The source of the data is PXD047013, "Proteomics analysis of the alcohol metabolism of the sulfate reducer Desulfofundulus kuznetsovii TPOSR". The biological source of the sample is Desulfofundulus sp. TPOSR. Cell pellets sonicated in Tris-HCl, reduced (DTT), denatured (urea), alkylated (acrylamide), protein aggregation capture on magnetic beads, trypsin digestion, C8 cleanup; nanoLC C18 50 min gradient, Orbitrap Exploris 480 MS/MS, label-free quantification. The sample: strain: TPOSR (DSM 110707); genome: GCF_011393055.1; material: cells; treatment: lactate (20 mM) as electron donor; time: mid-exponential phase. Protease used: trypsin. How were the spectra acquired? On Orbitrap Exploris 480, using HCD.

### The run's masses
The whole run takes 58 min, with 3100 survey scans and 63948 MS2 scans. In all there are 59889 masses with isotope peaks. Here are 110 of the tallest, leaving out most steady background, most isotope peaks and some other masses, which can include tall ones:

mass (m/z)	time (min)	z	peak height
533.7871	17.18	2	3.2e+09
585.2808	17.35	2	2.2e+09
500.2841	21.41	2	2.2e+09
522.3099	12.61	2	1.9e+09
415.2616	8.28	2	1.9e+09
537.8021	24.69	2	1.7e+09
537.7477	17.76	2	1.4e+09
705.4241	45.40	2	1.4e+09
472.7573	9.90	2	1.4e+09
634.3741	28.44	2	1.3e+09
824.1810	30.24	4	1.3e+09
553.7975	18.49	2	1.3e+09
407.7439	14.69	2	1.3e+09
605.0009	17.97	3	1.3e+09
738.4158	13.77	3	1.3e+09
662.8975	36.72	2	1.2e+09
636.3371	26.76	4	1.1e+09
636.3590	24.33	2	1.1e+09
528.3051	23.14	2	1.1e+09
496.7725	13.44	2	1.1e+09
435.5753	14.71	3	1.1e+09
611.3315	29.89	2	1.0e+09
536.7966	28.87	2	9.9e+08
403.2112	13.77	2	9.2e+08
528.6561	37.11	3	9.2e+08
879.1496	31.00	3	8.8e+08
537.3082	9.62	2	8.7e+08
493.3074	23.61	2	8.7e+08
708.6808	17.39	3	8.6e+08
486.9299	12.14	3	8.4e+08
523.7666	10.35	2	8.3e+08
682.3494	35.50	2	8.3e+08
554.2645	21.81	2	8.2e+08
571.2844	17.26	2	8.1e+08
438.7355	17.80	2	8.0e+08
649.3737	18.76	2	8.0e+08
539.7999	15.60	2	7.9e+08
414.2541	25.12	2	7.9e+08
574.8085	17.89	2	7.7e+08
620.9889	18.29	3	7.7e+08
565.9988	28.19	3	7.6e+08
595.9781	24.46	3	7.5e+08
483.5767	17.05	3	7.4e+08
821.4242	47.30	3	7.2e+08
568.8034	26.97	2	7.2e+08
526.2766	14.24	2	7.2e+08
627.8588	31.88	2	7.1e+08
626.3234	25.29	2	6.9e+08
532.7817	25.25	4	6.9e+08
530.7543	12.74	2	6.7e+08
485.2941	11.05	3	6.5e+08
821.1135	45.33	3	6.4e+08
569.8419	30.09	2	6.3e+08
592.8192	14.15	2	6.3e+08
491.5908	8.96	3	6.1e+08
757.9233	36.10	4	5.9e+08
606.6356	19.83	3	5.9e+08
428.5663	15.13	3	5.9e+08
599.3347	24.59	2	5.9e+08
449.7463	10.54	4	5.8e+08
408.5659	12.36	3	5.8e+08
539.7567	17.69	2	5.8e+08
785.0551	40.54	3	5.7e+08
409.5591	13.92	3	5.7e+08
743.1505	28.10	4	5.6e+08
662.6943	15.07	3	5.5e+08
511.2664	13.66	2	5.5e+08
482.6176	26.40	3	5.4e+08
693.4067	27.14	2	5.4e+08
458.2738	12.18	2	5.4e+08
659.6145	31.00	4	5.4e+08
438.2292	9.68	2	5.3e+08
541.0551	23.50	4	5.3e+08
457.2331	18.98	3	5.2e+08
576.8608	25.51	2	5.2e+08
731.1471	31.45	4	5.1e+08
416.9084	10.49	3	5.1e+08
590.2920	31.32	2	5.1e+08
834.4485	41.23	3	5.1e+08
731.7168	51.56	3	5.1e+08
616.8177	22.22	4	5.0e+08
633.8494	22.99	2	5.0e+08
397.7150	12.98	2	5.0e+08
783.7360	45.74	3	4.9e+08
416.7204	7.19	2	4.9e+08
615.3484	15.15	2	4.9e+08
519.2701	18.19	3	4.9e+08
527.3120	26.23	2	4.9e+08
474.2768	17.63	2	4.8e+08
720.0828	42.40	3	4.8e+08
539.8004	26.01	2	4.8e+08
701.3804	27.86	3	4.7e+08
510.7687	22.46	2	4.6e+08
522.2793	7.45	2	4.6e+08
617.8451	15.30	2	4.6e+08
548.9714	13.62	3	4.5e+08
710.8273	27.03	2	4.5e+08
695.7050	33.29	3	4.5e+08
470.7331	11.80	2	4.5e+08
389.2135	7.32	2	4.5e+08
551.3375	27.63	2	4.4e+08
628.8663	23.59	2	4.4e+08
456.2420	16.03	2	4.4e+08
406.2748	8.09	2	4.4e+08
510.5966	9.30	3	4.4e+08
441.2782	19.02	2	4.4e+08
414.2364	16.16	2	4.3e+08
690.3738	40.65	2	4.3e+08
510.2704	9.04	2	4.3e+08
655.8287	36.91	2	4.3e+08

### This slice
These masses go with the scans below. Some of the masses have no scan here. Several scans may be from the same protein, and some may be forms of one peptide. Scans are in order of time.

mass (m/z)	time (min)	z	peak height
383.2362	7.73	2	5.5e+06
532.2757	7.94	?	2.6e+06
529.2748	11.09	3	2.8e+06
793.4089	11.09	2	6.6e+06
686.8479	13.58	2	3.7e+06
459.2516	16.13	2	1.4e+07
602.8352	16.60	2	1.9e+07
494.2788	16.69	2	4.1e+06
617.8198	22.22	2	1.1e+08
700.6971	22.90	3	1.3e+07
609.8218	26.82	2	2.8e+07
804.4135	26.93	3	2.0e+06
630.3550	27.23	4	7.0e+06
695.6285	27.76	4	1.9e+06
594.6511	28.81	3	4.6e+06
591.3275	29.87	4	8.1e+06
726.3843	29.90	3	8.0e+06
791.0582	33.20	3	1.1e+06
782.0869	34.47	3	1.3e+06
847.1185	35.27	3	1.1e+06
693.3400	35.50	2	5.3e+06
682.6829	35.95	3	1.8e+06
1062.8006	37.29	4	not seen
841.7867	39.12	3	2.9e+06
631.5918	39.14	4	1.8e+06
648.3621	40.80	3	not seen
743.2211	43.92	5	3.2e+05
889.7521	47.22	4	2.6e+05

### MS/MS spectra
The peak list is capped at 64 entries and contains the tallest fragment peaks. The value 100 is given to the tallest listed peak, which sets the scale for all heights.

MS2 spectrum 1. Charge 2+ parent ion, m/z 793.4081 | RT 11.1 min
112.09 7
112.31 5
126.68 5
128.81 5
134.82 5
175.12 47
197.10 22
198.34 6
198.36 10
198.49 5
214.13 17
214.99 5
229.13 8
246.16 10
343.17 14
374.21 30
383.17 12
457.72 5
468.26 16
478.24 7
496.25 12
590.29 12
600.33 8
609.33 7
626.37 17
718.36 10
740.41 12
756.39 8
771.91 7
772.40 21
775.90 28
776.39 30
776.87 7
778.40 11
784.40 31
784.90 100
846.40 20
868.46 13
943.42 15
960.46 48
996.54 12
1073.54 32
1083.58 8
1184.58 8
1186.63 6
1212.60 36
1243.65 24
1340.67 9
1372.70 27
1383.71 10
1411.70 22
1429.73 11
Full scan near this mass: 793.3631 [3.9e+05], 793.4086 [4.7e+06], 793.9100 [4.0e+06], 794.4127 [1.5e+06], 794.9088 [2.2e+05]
Explained peaks: y1 175.12; y2 246.16; y3 374.21; y5 590.29; y6 718.36; y7 846.40; y8 960.46; y9 1073.54; y10 1186.63; y11 1243.65; y12 1372.70; b2 214.13; b3 343.17; b6 626.37; b7 740.41; b8 868.46; b9 996.54; b10 1083.58; b11 1212.60; b12 1340.67; b13 1411.70; y2-NH3 229.13; y8-NH3 943.42; y13-NH3(2+) 756.39; b2-NH3 197.10; b4-NH3 383.17; b5-NH3 496.25; b6-NH3 609.33; a13 1383.71; precursor-H2O(2+) 784.40; precursor-NH3(2+) 784.90; immonium R-NH3 112.09
Best hit: GREGIINQQSEQAR
Estimated probability: 0.99

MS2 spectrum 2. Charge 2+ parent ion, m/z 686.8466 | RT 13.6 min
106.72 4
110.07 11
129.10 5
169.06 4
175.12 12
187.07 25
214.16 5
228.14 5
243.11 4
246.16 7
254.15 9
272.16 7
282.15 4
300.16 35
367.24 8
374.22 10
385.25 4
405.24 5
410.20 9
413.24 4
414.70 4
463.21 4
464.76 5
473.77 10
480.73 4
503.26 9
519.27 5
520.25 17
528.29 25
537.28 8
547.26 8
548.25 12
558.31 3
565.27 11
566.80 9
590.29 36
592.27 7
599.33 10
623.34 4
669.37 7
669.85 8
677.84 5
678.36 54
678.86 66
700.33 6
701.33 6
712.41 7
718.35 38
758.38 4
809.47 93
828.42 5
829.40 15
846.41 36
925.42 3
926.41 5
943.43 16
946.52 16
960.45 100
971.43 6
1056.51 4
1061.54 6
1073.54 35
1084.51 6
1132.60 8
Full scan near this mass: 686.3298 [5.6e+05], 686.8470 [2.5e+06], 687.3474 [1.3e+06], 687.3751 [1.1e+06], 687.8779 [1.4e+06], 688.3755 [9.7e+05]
Relative to scan 1, this peptide measures about 213.12 Da lighter. Recurring here: that scan's y1, y2, y3, y5, y6, y7, y8 and y9. Shifted by that mass: scan 1's b6 to 413.24 (b4 here).
Explained peaks: y1 175.12; y2 246.16; y3 374.22; y4 503.26; y5 590.29; y6 718.35; y7 846.41; y8 960.45; y8(2+) 480.73; y9 1073.54; b2 187.07; b3 300.16; b4 413.24; y6-H2O 700.33; y6-NH3 701.33; y7-H2O(2+) 414.70; y8-NH3 943.43; y9-NH3 1056.51; b2-H2O 169.06; b3-H2O 282.15; a3 272.16; a4 385.25; precursor-H2O(2+) 677.84; int(IN) 228.14; int(NQ) 243.11
Best hit: EGIINQQSEQAR
Estimated probability: 0.99

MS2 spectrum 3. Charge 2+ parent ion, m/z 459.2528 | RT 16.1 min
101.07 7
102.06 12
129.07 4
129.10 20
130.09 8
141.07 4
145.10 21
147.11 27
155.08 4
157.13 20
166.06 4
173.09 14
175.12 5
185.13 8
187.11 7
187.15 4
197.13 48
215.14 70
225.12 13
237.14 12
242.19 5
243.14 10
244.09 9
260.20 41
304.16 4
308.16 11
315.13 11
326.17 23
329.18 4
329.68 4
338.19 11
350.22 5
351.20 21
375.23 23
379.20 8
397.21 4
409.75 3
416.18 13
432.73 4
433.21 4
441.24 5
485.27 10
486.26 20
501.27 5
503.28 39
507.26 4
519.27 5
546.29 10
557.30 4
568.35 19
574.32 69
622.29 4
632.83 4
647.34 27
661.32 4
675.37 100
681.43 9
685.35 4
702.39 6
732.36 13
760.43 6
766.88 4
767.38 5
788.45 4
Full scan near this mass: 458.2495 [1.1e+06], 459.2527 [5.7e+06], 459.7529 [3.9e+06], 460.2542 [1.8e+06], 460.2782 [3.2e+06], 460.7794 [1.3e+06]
Explained peaks: y1 147.11; y2 260.20; y3 375.23; y4 503.28; y5 574.32; y6 675.37; y6(2+) 338.19; y7 788.45; b2 243.14; y1-H2O 129.10; y1-NH3 130.09; y2-H2O 242.19; y4-H2O 485.27; y4-NH3 486.26; y5-NH3 557.30; y6-H2O(2+) 329.18; y6-NH3(2+) 329.68; b2-H2O 225.12; b3-H2O 326.17; b4-H2O 397.21; a1 102.06; a2 215.14; int(TA-CO) 145.10; int(TA-H2O) 155.08; int(TA) 173.09; int(QD) 244.09; int(AQD) 315.13; int(TAQD) 416.18; immonium Q 101.07
Best hit: ELTAQDLK
Estimated probability: 0.99

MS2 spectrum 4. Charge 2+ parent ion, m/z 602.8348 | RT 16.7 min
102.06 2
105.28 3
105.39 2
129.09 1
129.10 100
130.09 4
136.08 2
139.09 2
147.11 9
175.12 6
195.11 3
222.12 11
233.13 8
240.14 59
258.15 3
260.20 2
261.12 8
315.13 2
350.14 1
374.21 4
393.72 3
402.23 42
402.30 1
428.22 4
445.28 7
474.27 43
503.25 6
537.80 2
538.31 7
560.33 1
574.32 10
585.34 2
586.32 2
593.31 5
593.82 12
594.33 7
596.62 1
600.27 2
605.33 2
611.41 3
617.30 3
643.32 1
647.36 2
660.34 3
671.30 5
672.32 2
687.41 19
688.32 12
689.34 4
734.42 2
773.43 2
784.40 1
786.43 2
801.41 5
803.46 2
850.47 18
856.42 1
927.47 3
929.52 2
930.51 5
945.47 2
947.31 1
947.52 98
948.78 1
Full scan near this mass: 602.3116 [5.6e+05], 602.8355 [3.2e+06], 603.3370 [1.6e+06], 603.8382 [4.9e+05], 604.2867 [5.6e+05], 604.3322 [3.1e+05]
Explained peaks: y1 147.11; y2 260.20; y4 445.28; y5 574.32; y6 687.41; y7 850.47; y8 947.52; y8(2+) 474.27; y9(2+) 538.31; b2 258.15; b8 945.47; y1-H2O 129.10; y1-NH3 130.09; y8-H2O 929.52; b2-H2O 240.14; b7-H2O 856.42; b8-H2O 927.47; a1 102.06; int(PY-CO) 233.13; int(PY) 261.12; int(ENA) 315.13; int(PYI) 374.21; int(IENA) 428.22; int(PYIE) 503.25; int(PYIEN) 617.30; immonium Y 136.08
Best hit: EKPYIENAIK
Estimated probability: 0.99

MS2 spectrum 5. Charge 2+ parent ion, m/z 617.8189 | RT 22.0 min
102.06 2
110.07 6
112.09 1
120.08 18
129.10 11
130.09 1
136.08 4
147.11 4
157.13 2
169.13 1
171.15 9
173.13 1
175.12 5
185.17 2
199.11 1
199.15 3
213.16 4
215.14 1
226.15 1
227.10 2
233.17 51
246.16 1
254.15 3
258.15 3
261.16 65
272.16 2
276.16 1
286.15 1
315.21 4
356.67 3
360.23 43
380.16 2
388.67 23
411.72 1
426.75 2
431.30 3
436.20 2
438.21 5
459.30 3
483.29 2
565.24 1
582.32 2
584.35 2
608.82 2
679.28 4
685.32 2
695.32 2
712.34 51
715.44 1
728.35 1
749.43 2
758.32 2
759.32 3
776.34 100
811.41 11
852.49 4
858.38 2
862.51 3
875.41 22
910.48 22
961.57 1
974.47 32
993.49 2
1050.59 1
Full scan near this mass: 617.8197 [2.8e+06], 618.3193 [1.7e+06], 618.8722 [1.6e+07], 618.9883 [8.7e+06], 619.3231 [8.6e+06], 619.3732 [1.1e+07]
Explained peaks: y1 175.12; y3 436.20; y4 565.24; y5 679.28; y6 776.34; y6(2+) 388.67; y7 875.41; y7(2+) 438.21; y8 974.47; b2 261.16; b3 360.23; b4 459.30; y6-CH4SO 712.34; y6-H2O 758.32; y6-NH3 759.32; y6-CH4SO(2+) 356.67; y6-NH3(2+) 380.16; y7-CH4SO 811.41; y7-NH3 858.38; y8-CH4SO 910.48; a2 233.17; a4 431.30; int(VV-CO) 171.15; int(IV-CO) 185.17; int(VV) 199.15; int(IV) 213.16; immonium E 102.06; immonium R-NH3 112.09; immonium F 120.08
Best hit: FIVVPNEM[Oxidation]NR
Estimated probability: 0.99

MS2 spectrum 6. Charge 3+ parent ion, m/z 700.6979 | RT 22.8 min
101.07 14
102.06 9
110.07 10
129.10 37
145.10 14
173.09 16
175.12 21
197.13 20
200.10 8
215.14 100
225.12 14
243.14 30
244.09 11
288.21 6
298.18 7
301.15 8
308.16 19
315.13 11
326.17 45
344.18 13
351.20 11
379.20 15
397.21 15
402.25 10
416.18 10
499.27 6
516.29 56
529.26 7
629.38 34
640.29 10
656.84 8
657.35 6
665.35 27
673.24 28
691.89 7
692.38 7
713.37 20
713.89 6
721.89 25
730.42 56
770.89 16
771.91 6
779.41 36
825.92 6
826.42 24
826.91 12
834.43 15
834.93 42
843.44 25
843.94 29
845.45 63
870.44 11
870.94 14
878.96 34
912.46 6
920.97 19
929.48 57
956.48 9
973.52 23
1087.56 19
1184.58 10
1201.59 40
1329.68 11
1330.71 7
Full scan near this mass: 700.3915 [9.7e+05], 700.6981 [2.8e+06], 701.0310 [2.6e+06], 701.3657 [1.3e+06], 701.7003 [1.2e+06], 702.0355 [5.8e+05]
Against scan 3, this peptide measures about 1182.58 Da heavier. Shared peaks include that scan's b2. Shifted by that mass, divided by the ion's charge: scan 3's y1 to 1329.68 (y11 here), y6(2+) to 929.48 (y16(2+) here).
Explained peaks: y1 175.12; y2 288.21; y3 402.25; y4 516.29; y5 629.38; y6 730.42; y7 845.45; y8 973.52; y9 1087.56; y10 1201.59; y11 1329.68; y11(2+) 665.35; y12(2+) 721.89; y13(2+) 779.41; y14(2+) 843.44; y15(2+) 878.96; y16(2+) 929.48; b2 243.14; b3 344.18; y4-NH3 499.27; y8-NH3 956.48; y11-NH3(2+) 656.84; y12-NH3(2+) 713.37; y13-NH3(2+) 770.89; y14-H2O(2+) 834.43; y14-NH3(2+) 834.93; y15-NH3(2+) 870.44; y16-NH3(2+) 920.97; b2-H2O 225.12; b3-H2O 326.17; b4-H2O 397.21; b6-H2O 640.29; a1 102.06; a2 215.14; int(TA-CO) 145.10; int(TA) 173.09; int(AQ) 200.10; int(QD) 244.09; int(TAQ) 301.15; int(AQD) 315.13; int(TAQD) 416.18; immonium Q 101.07; y14(2+) iso1 843.94; y15-NH3(2+) iso1 870.94
Best hit: ELTAQDLKNNQDTINNIR
Estimated probability: 0.99

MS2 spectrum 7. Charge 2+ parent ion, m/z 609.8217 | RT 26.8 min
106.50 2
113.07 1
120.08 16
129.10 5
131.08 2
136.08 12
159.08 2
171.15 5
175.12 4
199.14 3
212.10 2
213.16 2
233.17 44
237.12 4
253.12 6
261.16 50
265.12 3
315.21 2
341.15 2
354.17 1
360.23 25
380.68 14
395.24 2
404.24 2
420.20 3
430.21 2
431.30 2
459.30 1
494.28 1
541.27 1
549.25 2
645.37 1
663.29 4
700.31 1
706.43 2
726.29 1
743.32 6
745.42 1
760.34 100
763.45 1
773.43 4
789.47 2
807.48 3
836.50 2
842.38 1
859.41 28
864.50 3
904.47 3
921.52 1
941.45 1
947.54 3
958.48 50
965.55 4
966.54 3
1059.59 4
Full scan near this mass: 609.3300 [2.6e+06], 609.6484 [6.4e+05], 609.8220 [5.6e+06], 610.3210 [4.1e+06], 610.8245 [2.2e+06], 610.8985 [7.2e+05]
Relative to scan 5, this peptide measures about 15.99 Da lighter. Recurring here: that scan's b2, b3, b4 and y1. Moved by the same mass, divided by the ion's charge: scan 5's y3 to 420.20, y4 to 549.25, y5 to 663.29, y6 to 760.34, y6(2+) to 380.68.
Explained peaks: y1 175.12; y3 420.20; y4 549.25; y5 663.29; y6 760.34; y6(2+) 380.68; y7 859.41; y7(2+) 430.21; y8 958.48; b2 261.16; b3 360.23; b4 459.30; y6-NH3 743.32; y7-NH3 842.38; y8-NH3 941.45; a2 233.17; a4 431.30; int(VV-CO) 171.15; int(VV) 199.14; int(PN) 212.10; int(IV) 213.16; int(PNE) 341.15; immonium F 120.08
Best hit: FIVVPNEMNR
Estimated probability: 0.99

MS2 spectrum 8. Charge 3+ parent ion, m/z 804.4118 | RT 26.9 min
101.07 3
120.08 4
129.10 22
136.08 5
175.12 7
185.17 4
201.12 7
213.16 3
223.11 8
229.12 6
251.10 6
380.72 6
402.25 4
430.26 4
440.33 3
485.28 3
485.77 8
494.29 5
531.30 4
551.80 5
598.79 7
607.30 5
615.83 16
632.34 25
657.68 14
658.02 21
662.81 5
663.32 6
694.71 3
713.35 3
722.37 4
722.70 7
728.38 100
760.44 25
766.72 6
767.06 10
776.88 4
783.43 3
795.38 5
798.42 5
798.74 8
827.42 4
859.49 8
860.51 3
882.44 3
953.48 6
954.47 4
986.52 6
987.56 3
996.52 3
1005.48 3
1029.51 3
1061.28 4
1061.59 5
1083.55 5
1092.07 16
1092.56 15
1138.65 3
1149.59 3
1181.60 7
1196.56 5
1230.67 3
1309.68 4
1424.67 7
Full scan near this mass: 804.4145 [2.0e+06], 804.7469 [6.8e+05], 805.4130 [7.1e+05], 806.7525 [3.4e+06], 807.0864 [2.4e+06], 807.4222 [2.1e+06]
Explained peaks: y1 175.12; y3 402.25; y4 531.30; y5 632.34; y6 760.44; y6(2+) 380.72; y7 859.49; y7(2+) 430.26; y8 987.56; y8(2+) 494.29; y9(2+) 551.80; y11 1230.67; y11(2+) 615.83; y20(2+) 1092.07; y20(3+) 728.38; y21(2+) 1149.59; y21(3+) 766.72; b2 229.12; b8 882.44; b11 1181.60; b14 1424.67; b15(2+) 776.88; b19(2+) 1005.48; y8-H2O(2+) 485.28; y8-NH3(2+) 485.77; y11-NH3(2+) 607.30; y20-NH3(2+) 1083.55; a2 201.12; precursor-H2O(3+) 798.42; precursor-NH3(3+) 798.74; immonium Q 101.07; y21(3+) iso1 767.06
Best hit: IDPDGERVLADGADQVKTEVQR
Estimated probability: 0.99

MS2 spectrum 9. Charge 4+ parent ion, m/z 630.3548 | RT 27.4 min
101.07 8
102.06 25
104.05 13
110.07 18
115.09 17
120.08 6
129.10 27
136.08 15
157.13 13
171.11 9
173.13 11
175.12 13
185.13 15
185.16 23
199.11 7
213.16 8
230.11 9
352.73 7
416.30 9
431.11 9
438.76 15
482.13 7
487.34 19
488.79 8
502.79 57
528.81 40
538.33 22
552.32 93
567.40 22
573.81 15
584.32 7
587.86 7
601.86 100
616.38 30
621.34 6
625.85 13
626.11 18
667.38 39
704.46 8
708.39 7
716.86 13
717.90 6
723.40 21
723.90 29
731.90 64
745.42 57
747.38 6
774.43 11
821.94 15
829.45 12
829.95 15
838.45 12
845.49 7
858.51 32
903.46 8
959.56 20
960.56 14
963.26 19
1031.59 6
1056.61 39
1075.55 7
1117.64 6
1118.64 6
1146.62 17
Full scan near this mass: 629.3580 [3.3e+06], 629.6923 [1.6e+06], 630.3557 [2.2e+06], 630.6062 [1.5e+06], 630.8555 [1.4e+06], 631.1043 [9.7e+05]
Explained peaks: y1 175.12; y3 416.30; y4 487.34; y5 616.38; y6 745.42; y7 858.51; y8 959.56; y9 1056.61; y9(2+) 528.81; y12(2+) 708.39; y14(2+) 821.94; b5 567.40; b6 704.46; b6(2+) 352.73; b8(2+) 438.76; b9(2+) 502.79; b10(2+) 552.32; b11(2+) 601.86; b12(2+) 667.38; b13(2+) 731.90; y10-H2O(2+) 584.32; precursor-H2O(4+) 625.85; int(AL-CO) 157.13; int(PT-CO) 171.11; int(AL) 185.13; int(VI-CO) 185.16; int(PT) 199.11; int(VI) 213.16; immonium Q 101.07; immonium E 102.06; immonium M 104.05; immonium H 110.07; precursor-H2O(4+) iso1 626.11
Best hit: RVIVVHGDQVVMEPTLEEALKR
Estimated probability: 0.99

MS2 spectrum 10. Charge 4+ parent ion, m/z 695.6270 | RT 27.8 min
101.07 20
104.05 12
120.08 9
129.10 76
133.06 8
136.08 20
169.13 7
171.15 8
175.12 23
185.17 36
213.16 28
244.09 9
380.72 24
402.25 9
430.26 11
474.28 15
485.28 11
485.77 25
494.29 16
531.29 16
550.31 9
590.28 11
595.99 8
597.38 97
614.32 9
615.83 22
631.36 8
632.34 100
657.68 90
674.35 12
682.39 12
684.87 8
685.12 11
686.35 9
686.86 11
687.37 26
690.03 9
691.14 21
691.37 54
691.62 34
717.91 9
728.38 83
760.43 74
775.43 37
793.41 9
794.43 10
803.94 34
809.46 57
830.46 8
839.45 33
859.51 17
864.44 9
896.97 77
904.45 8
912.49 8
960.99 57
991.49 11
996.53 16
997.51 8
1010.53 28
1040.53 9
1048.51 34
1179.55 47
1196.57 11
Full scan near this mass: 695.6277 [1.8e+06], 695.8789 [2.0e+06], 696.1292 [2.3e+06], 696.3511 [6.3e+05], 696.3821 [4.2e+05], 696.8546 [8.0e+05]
Against scan 8, the neutral mass is about 368.27 Da heavier. Shared peaks include scan 8's y5, y6, y6(2+), y7, y7(2+), y8(2+), y11(2+) and y20(3+). Shifted by that mass, divided by the ion's charge: that scan's b2 to 597.38 (b5 here), b15(2+) to 960.99 (b18(2+) here).
Explained peaks: y1 175.12; y3 402.25; y4 531.29; y5 632.34; y6 760.43; y6(2+) 380.72; y7 859.51; y7(2+) 430.26; y8(2+) 494.29; y11(2+) 615.83; y18(3+) 657.68; y20(3+) 728.38; b2 213.16; b5 597.38; b7 809.46; b12(2+) 682.39; b13(2+) 717.91; b14(2+) 775.43; b15(2+) 803.94; b16(2+) 839.45; b17(2+) 896.97; b18(2+) 960.99; b19(2+) 1010.53; b22(3+) 793.41; y8-H2O(2+) 485.28; y8-NH3(2+) 485.77; b16-H2O(2+) 830.46; a2 185.17; precursor-NH3(4+) 691.37; int(DQ) 244.09; immonium Q 101.07; precursor-NH3(4+) iso1 691.62
Best hit: LVRIDPDGERVLADGADQVKTEVQR
Estimated probability: 0.99

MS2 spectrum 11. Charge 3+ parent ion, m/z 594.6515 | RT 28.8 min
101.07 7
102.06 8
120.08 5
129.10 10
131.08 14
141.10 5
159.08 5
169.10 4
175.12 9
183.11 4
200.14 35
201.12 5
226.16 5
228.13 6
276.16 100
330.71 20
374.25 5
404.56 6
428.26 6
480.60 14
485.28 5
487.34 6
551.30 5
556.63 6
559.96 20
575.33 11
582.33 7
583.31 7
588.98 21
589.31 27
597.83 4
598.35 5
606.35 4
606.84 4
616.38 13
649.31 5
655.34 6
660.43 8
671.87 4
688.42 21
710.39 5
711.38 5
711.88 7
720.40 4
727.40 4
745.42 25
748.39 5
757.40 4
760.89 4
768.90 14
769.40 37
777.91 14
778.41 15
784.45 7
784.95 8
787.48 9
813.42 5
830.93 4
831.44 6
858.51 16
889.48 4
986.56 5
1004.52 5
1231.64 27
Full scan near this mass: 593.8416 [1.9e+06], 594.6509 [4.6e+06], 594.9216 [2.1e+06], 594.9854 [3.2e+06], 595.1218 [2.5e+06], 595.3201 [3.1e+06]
Explained peaks: y1 175.12; y4 551.30; y4(2+) 276.16; y9(2+) 606.35; y11(2+) 720.40; y11(3+) 480.60; y12(2+) 777.91; y13(3+) 556.63; b2 228.13; b10 1231.64; y5-NH3 649.31; y9-NH3(2+) 597.83; y10-NH3(2+) 655.34; y11-H2O(2+) 711.38; y11-NH3(2+) 711.88; y12-H2O(2+) 768.90; y12-NH3(2+) 769.40; a2 200.14; precursor-NH3(3+) 588.98; precursor-NH3(3+) iso1 589.31; y12(2+) iso1 778.41
Best hit: NIDIDRYIIDGRYR
Estimated probability: 0.90

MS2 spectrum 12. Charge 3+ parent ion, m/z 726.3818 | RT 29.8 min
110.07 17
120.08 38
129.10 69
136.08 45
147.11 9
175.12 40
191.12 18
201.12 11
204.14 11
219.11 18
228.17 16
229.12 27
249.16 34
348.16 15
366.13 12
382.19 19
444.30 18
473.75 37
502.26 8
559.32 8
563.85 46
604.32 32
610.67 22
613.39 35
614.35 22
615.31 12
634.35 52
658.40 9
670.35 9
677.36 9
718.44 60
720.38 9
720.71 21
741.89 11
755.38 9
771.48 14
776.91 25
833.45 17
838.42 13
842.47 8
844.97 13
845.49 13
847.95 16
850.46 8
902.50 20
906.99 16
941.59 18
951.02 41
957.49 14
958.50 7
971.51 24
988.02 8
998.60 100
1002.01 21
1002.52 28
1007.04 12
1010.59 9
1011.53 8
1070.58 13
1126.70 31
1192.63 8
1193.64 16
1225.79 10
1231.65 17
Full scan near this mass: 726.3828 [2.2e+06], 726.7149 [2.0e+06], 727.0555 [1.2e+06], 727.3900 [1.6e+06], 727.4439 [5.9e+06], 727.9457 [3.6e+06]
Explained peaks: y1 175.12; y7(2+) 473.75; y10(2+) 615.31; y15(3+) 610.67; y17(3+) 677.36; b2 219.11; b3 348.16; b11 1231.65; b17(2+) 1002.01; y13-NH3(2+) 776.91; y14-NH3(2+) 833.45; y15-NH3(2+) 906.99; y16-NH3(2+) 971.51; y17-NH3(2+) 1007.04; a2 191.12; precursor-H2O(3+) 720.38; precursor-NH3(3+) 720.71; immonium F 120.08; b17(2+) iso1 1002.52
Best hit: FAEFLALRPADRNQMLER
Estimated probability: 0.90

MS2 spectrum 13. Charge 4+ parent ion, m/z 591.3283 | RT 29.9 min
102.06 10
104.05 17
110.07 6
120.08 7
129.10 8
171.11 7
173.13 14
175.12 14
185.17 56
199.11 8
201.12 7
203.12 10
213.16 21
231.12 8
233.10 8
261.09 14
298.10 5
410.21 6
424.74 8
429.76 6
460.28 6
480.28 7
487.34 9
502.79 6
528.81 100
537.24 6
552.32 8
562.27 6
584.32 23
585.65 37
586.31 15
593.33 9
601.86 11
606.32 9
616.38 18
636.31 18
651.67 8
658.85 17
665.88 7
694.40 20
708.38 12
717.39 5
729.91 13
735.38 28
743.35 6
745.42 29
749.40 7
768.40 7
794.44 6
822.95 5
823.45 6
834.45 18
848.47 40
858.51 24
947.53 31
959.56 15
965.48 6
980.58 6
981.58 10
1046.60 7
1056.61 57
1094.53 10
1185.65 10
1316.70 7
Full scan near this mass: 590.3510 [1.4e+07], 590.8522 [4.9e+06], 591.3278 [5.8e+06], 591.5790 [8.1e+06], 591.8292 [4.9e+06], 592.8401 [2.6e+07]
Against scan 9, this peptide measures about 156.11 Da lighter. The peaks in common include scan 9's y4, y5, y6, y7, y8, y9, y9(2+) and y12(2+). Moved by the same mass, divided by the ion's charge: that scan's b9(2+) to 424.74 (b8(2+) here).
Explained peaks: y1 175.12; y4 487.34; y5 616.38; y6 745.42; y7 858.51; y7(2+) 429.76; y8 959.56; y8(2+) 480.28; y9 1056.61; y9(2+) 528.81; y10 1185.65; y10(2+) 593.33; y11 1316.70; y11(2+) 658.85; y12(2+) 708.38; y19(3+) 717.39; b2 213.16; b8 848.47; b8(2+) 424.74; b9 947.53; b10 1046.60; y10-H2O(2+) 584.32; y13-NH3(2+) 749.40; b18-NH3(2+) 965.48; a2 185.17; int(PT-CO) 171.11; int(PT) 199.11; int(VM-CO) 203.12; int(VM) 231.12; int(ME-CO) 233.10; int(ME) 261.09; immonium E 102.06; immonium M 104.05; immonium H 110.07
Best hit: VIVVHGDQVVMEPTLEEALKR
Estimated probability: 0.99

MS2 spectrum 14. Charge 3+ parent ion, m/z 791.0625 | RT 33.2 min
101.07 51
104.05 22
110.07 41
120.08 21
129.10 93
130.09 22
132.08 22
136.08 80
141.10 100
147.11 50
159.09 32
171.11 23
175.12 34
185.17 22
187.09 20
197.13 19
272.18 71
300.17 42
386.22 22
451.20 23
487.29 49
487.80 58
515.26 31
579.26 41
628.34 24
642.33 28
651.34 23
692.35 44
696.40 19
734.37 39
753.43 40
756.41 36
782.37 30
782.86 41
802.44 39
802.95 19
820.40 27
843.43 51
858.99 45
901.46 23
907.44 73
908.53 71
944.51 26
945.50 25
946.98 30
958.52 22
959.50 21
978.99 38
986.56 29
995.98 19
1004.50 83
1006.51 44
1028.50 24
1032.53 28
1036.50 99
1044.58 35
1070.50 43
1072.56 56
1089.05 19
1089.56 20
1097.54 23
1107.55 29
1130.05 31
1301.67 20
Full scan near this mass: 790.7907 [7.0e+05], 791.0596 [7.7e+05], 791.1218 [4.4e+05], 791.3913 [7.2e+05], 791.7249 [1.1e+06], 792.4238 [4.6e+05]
Explained peaks: y1 175.12; y3 451.20; y4 579.26; y5 692.35; y6 820.40; y7 907.44; y8 1070.50; y15(2+) 978.99; y16(2+) 1036.50; b2 300.17; b5 734.37; b7 944.51; b8 1072.56; b10 1301.67; b10(2+) 651.34; y4-CH4SO 515.26; y5-CH4SO 628.34; y7-CH4SO 843.43; y8-CH4SO 1006.51; y9-CH4SO 1107.55; y15-CH4SO(2+) 946.98; y16-CH4SO(2+) 1004.50; b10-H2O(2+) 642.33; a2 272.18; immonium Q 101.07; immonium M 104.05; immonium Y 136.08; immonium W 159.09
Best hit: LWDYRPLQQTYSQLQEM[Oxidation]R
Estimated probability: 0.99

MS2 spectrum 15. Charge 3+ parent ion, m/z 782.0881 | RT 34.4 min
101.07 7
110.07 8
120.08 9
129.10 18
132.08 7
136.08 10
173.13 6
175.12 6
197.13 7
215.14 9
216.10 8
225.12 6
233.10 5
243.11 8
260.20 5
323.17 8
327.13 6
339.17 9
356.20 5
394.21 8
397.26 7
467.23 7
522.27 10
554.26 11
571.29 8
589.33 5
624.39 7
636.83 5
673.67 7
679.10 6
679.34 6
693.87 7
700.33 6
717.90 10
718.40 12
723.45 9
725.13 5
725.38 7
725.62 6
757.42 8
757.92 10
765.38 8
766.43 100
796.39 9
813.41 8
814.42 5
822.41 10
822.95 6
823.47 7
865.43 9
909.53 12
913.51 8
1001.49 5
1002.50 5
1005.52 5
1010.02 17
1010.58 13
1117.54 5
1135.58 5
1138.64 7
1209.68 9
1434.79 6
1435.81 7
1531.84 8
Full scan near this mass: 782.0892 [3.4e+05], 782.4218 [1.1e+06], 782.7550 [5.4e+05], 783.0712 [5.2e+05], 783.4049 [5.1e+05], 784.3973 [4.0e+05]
Explained peaks: y2 260.20; y3 397.26; y5 624.39; y6 723.45; y7 909.53; y8 1010.58; y9 1138.64; y10 1209.68; y12 1434.79; y12(2+) 717.90; y13 1531.84; y13(2+) 766.43; y14(2+) 822.95; b6 700.33; b7 813.41; b10 1135.58; y1-H2O 129.10; y13-H2O(2+) 757.42; y13-NH3(2+) 757.92; b2-H2O 225.12; b3-H2O 339.17; b4-H2O 467.23; b5-H2O 554.26; b7-NH3 796.39; a2 215.14; int(QS) 216.10; int(NQ) 243.11; int(PPQ) 323.17; immonium Q 101.07; immonium H 110.07; y12(2+) iso1 718.40; y12 iso1 1435.81
Best hit: ELNQSQLPPQAQTWVNLHLK
Estimated probability: 0.99

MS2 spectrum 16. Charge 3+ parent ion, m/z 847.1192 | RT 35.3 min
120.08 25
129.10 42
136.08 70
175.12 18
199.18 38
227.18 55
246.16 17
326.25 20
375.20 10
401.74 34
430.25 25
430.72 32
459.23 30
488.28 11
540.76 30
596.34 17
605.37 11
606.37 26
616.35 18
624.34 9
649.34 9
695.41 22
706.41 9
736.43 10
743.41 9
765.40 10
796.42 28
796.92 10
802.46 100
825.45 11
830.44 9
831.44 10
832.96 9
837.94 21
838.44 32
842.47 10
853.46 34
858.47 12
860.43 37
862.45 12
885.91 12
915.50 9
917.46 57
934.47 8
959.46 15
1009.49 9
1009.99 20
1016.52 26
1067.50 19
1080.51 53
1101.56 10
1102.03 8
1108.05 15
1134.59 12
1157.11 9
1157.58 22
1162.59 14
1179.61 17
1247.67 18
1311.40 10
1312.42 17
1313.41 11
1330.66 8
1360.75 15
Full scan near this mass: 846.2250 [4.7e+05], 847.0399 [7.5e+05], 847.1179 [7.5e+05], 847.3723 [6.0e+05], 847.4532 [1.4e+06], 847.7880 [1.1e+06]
Explained peaks: y1 175.12; y2 246.16; y3 375.20; y4 488.28; y5 616.35; y7 860.43; y7(2+) 430.72; y8 917.46; y8(2+) 459.23; y9 1080.51; y9(2+) 540.76; b2 227.18; b3 326.25; b10 1247.67; b10(2+) 624.34; b11 1360.75; y8-CH4SO 853.46; y9-CH4SO 1016.52; y14-H2O(2+) 830.44; b14-H2O(2+) 831.44; a2 199.18; int(PKQEL) 596.34; int(PKQELV) 695.41; immonium F 120.08; immonium Y 136.08
Best hit: LLVYEFPKQELVYGPM[Oxidation]QIEAR
Estimated probability: 0.99

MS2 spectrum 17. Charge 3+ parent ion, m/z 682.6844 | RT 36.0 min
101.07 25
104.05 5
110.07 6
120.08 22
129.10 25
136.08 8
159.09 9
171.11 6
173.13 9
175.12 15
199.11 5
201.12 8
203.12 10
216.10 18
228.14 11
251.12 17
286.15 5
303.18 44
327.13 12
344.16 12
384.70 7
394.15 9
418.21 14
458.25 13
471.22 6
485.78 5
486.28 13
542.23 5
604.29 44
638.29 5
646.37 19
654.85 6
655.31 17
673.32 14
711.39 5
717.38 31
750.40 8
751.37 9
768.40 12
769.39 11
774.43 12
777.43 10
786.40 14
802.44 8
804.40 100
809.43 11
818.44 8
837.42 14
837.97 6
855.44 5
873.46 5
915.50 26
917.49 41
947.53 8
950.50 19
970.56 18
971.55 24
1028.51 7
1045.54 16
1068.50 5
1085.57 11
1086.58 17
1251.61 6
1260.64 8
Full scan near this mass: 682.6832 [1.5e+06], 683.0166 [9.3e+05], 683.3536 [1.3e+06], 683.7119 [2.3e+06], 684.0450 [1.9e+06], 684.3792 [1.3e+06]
Explained peaks: y1 175.12; y2 303.18; y3 418.21; y4 604.29; y5 717.38; y6 804.40; y7 917.49; y8 1045.54; y10 1260.64; b2 228.14; b4 471.22; b6 673.32; b7 786.40; y2-NH3 286.15; y8-NH3 1028.51; y14-NH3(2+) 837.42; b6-H2O 655.31; b7-H2O 768.40; b7-NH3 769.39; b8-H2O 855.44; int(IS-CO) 173.13; int(IS) 201.12; int(SQ) 216.10; int(SQQ) 344.16; immonium Q 101.07; immonium W 159.09
Best hit: INQDTTISQQLSLWDQR
Estimated probability: 0.70
Close rivals: INQDTTISQQISLWDQR, 0.25
The I/L forms fit the peaks equally well.

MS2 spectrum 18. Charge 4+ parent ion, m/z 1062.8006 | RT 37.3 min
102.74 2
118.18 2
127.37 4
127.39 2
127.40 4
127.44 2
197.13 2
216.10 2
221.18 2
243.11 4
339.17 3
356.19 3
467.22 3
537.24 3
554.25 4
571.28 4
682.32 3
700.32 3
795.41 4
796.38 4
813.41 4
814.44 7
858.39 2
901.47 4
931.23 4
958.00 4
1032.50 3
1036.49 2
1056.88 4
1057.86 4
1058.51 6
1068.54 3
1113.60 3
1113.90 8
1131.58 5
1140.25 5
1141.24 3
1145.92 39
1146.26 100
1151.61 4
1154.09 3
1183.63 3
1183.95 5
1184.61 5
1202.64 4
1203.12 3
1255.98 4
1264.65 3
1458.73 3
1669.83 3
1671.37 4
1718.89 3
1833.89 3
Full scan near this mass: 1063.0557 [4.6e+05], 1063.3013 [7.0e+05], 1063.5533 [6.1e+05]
Against scan 15, this peptide measures about 1903.93 Da heavier. Shared peaks include scan 15's b6 and b7. Moved by the same mass, divided by the ion's charge: scan 15's y12(2+) to 1669.83 (y29(2+) here).
Explained peaks: y7 814.44; y8 901.47; y9 1032.50; y10 1131.58; y22(2+) 1264.65; y29(2+) 1669.83; y30(3+) 1145.92; y31(3+) 1183.63; b6 700.32; b7 813.41; b3-H2O 339.17; b4-H2O 467.22; b5-H2O 554.25; b6-H2O 682.32; b7-H2O 795.41; b7-NH3 796.38; int(LNQ) 356.19; y30(3+) iso1 1146.26
Best hit: ELNQSQLPPQAQTWVNLHLKYTHGYGIVMSPVNEVTR
Estimated probability: 0.60

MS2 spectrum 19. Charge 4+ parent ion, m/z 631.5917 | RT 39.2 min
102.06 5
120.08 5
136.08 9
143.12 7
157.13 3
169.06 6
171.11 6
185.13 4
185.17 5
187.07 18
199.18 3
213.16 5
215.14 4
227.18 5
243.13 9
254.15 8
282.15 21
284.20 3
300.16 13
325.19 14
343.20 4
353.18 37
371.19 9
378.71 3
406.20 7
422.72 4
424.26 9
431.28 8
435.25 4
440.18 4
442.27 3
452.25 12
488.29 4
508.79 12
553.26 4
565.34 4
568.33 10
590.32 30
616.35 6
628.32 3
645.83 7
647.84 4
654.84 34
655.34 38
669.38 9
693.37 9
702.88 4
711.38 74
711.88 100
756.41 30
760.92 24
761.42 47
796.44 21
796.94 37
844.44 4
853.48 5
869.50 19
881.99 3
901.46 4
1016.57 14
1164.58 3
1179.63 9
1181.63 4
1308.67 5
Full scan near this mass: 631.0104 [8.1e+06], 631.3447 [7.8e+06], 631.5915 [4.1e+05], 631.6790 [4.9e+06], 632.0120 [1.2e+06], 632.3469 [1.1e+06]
Compared with scan 16, the neutral mass is about 16.00 Da lighter. Shared peaks include that scan's b2, y4 and y5. Moved by the same mass, divided by the ion's charge: that scan's y7 to 844.44, y7(2+) to 422.72, y8 to 901.46.
Explained peaks: y4 488.29; y5 616.35; y7 844.44; y7(2+) 422.72; y8 901.46; b2 227.18; a2 199.18; immonium E 102.06; immonium F 120.08; immonium Y 136.08
Best hit: LLVYEFPKQELVYGPMQIEAR
Estimated probability: 0.90
Likely also present: EGLAVLEYFISTHGARK (3+), giving b2 187.07; b3 300.16; b4 371.19; y4 431.28; y5 568.33; y6 669.38; y7 756.41; y8 869.50; y9 1016.57; y10 1179.63; y11 1308.67

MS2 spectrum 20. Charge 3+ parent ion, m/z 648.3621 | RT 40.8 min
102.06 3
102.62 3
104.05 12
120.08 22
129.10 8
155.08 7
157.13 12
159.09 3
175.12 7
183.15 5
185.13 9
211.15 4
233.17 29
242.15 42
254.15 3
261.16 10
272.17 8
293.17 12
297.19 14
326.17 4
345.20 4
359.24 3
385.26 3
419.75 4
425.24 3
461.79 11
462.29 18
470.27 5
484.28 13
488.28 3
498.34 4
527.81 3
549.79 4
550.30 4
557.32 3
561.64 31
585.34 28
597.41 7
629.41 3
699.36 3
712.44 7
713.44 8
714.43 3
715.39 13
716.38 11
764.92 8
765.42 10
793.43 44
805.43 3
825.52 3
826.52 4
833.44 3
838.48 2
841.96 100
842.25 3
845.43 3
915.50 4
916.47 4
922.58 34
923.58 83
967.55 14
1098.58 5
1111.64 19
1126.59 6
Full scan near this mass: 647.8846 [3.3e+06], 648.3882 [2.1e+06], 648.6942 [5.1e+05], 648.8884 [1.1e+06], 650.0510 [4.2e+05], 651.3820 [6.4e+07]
Explained peaks: y1 175.12; y3 359.24; y4 488.28; y5 585.34; y5(2+) 293.17; y6 716.38; y7 845.43; y8 916.47; y10 1126.59; y12(2+) 715.39; y13(2+) 764.92; y14(2+) 793.43; y15(2+) 841.96; y15(3+) 561.64; y16(2+) 915.50; b2 261.16; y4-H2O 470.27; y6-NH3 699.36; y15-NH3(2+) 833.44; a2 233.17; int(PG) 155.08; int(LA-CO) 157.13; int(PL-CO) 183.15; int(LA) 185.13; int(PL) 211.15; int(PGV) 254.15; int(PGVFR) 557.32; immonium E 102.06; immonium M 104.05; immonium F 120.08; y13(2+) iso1 765.42
Best hit: IFPGVFRPLAEMPEALR
Estimated probability: 0.99

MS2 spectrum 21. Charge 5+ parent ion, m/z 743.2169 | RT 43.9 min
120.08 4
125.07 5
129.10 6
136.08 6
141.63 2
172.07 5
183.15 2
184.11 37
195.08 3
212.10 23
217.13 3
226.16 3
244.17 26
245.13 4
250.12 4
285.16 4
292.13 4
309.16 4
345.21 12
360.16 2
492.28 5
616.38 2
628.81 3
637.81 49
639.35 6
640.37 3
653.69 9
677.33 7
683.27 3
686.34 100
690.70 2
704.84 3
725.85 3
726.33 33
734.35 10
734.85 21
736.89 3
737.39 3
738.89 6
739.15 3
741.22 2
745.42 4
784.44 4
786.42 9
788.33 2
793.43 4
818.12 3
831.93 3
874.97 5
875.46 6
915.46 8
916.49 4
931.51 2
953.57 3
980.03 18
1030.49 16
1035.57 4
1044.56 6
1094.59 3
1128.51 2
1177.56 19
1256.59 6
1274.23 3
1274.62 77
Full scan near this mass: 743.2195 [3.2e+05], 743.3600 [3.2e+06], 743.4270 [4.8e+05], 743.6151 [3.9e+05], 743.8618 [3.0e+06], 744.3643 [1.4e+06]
Explained peaks: y12(2+) 736.89; y13(2+) 793.43; y14(2+) 874.97; y15(2+) 931.51; y16(2+) 980.03; y16(3+) 653.69; y17(2+) 1044.56; b2 172.07; b3 285.16; y13-H2O(2+) 784.44; b12-H2O(2+) 616.38; immonium Y 136.08; y12(2+) iso1 737.39; y14(2+) iso1 875.46
Best hit: GNLLVIPVKDSLLYVEPLYLQAEQSKMPELRR
Estimated probability: 0.90

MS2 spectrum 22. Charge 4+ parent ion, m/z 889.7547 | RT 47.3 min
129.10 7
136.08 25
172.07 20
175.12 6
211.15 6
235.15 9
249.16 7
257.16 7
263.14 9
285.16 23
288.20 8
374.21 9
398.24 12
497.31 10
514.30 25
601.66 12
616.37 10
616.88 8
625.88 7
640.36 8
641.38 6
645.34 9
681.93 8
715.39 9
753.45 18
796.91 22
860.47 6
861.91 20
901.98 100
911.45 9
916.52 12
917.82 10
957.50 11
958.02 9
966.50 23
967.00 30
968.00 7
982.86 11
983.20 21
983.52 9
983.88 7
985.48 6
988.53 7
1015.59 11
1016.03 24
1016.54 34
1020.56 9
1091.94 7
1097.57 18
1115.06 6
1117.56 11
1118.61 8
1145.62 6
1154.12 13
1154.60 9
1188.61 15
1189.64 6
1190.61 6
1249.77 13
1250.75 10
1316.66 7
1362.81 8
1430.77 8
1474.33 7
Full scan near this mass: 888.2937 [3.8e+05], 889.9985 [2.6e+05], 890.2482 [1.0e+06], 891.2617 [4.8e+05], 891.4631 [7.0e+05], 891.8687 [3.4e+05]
Compared with scan 21, the neutral mass is about 156.06 Da lighter. Recurring here: scan 21's b2 and b3. Shifted by that mass, divided by the ion's charge: that scan's y16(3+) to 601.66 (y15(3+) here).
Explained peaks: y1 175.12; y2 288.20; y4 514.30; y5 645.34; y7 860.47; y8 988.53; y9 1117.56; y10 1188.61; y11 1316.66; y12(2+) 715.39; y13(2+) 796.91; y15(2+) 901.98; y15(3+) 601.66; y16(2+) 966.50; y17(2+) 1016.03; y18(2+) 1097.57; y19(2+) 1154.12; y25(3+) 982.86; y26(3+) 1020.56; b2 172.07; b3 285.16; b4 398.24; b5 497.31; b12 1249.77; b13 1362.81; b13(2+) 681.93; y16-H2O(2+) 957.50; b12-H2O(2+) 616.37; b12-NH3(2+) 616.88; a3 257.16; int(IP) 211.15; int(YV-CO) 235.15; int(YV) 263.14; int(PLY) 374.21; immonium Y 136.08; y16(2+) iso1 967.00; y17(2+) iso1 1016.54
Best hit: GNLLVIPVKDSLLYVEPLYLQAEQSKMPELR
Estimated probability: 0.90

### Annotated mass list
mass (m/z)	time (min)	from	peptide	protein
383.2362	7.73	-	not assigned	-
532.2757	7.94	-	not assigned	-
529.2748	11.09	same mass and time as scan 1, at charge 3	GREGIINQQSEQAR	Nuclease SbcCD subunit C (A0A1M6HAC5)
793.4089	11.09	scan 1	GREGIINQQSEQAR	Nuclease SbcCD subunit C (A0A1M6HAC5)
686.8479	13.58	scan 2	EGIINQQSEQAR	Nuclease SbcCD subunit C (A0A1M6HAC5)
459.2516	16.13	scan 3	ELTAQDLK	UPF0182 protein SAMN02745219_00897 (A0A1M6DFG6)
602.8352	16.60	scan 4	EKPYIENAIK	UPF0182 protein SAMN02745219_00897 (A0A1M6DFG6)
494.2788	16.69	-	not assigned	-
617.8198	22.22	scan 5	FIVVPNEM[Oxidation]NR	UPF0182 protein SAMN02745219_00897 (A0A1M6DFG6)
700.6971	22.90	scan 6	ELTAQDLKNNQDTINNIR	UPF0182 protein SAMN02745219_00897 (A0A1M6DFG6)
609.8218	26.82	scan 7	FIVVPNEMNR	UPF0182 protein SAMN02745219_00897 (A0A1M6DFG6)
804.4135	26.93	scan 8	IDPDGERVLADGADQVKTEVQR	Nuclease SbcCD subunit C (A0A1M6HAC5)
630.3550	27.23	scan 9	RVIVVHGDQVVMEPTLEEALKR	UPF0182 protein SAMN02745219_00897 (A0A1M6DFG6)
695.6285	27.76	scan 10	LVRIDPDGERVLADGADQVKTEVQR	Nuclease SbcCD subunit C (A0A1M6HAC5)
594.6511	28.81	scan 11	NIDIDRYIIDGRYR	UPF0182 protein SAMN02745219_00897 (A0A1M6DFG6)
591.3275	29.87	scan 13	VIVVHGDQVVMEPTLEEALKR	UPF0182 protein SAMN02745219_00897 (A0A1M6DFG6)
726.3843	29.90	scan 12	FAEFLALRPADRNQMLER	Nuclease SbcCD subunit C (A0A1M6HAC5)
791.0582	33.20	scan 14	LWDYRPLQQTYSQLQEM[Oxidation]R	UPF0182 protein SAMN02745219_00897 (A0A1M6DFG6)
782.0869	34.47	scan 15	ELNQSQLPPQAQTWVNLHLK	UPF0182 protein SAMN02745219_00897 (A0A1M6DFG6)
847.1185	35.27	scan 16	LLVYEFPKQELVYGPM[Oxidation]QIEAR	UPF0182 protein SAMN02745219_00897 (A0A1M6DFG6)
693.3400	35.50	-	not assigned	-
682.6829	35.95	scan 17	INQDTTISQQLSLWDQR (I or L uncertain)	UPF0182 protein SAMN02745219_00897 (A0A1M6DFG6)
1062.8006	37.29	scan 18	ELNQSQLPPQAQTWVNLHLKYTHGYGIVMSPVNEVTR (uncertain)	UPF0182 protein SAMN02745219_00897 (A0A1M6DFG6), if the peptide is right
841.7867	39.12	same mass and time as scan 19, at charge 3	LLVYEFPKQELVYGPMQIEAR	UPF0182 protein SAMN02745219_00897 (A0A1M6DFG6)
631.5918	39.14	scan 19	LLVYEFPKQELVYGPMQIEAR	UPF0182 protein SAMN02745219_00897 (A0A1M6DFG6)
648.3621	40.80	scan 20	IFPGVFRPLAEMPEALR	UPF0182 protein SAMN02745219_00897 (A0A1M6DFG6)
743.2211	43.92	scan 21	GNLLVIPVKDSLLYVEPLYLQAEQSKMPELRR	UPF0182 protein SAMN02745219_00897 (A0A1M6DFG6)
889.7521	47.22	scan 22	GNLLVIPVKDSLLYVEPLYLQAEQSKMPELR	UPF0182 protein SAMN02745219_00897 (A0A1M6DFG6)

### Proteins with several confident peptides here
- Scans 1, 2, 8, 10 and 12: 5 peptides of Nuclease SbcCD subunit C (SAMN02745219_01960, A0A1M6HAC5, Desulfofundulus thermosubterraneus). These scans cover residues 62-75, 112-136 and 156-173 of its 1206 residues.
- Scans 3, 4, 5, 6, 7, 9, 11, 13, 14, 15, 16, 17, 19, 20, 21 and 22: 14 peptides of UPF0182 protein SAMN02745219_00897 (SAMN02745219_00897, A0A1M6DFG6, Desulfofundulus thermosubterraneus). These scans cover residues 307-326, 347-382, 389-402, 410-429, 633-649, 745-782 and 789-841 of its 912 residues. Scan 18 may belong here too.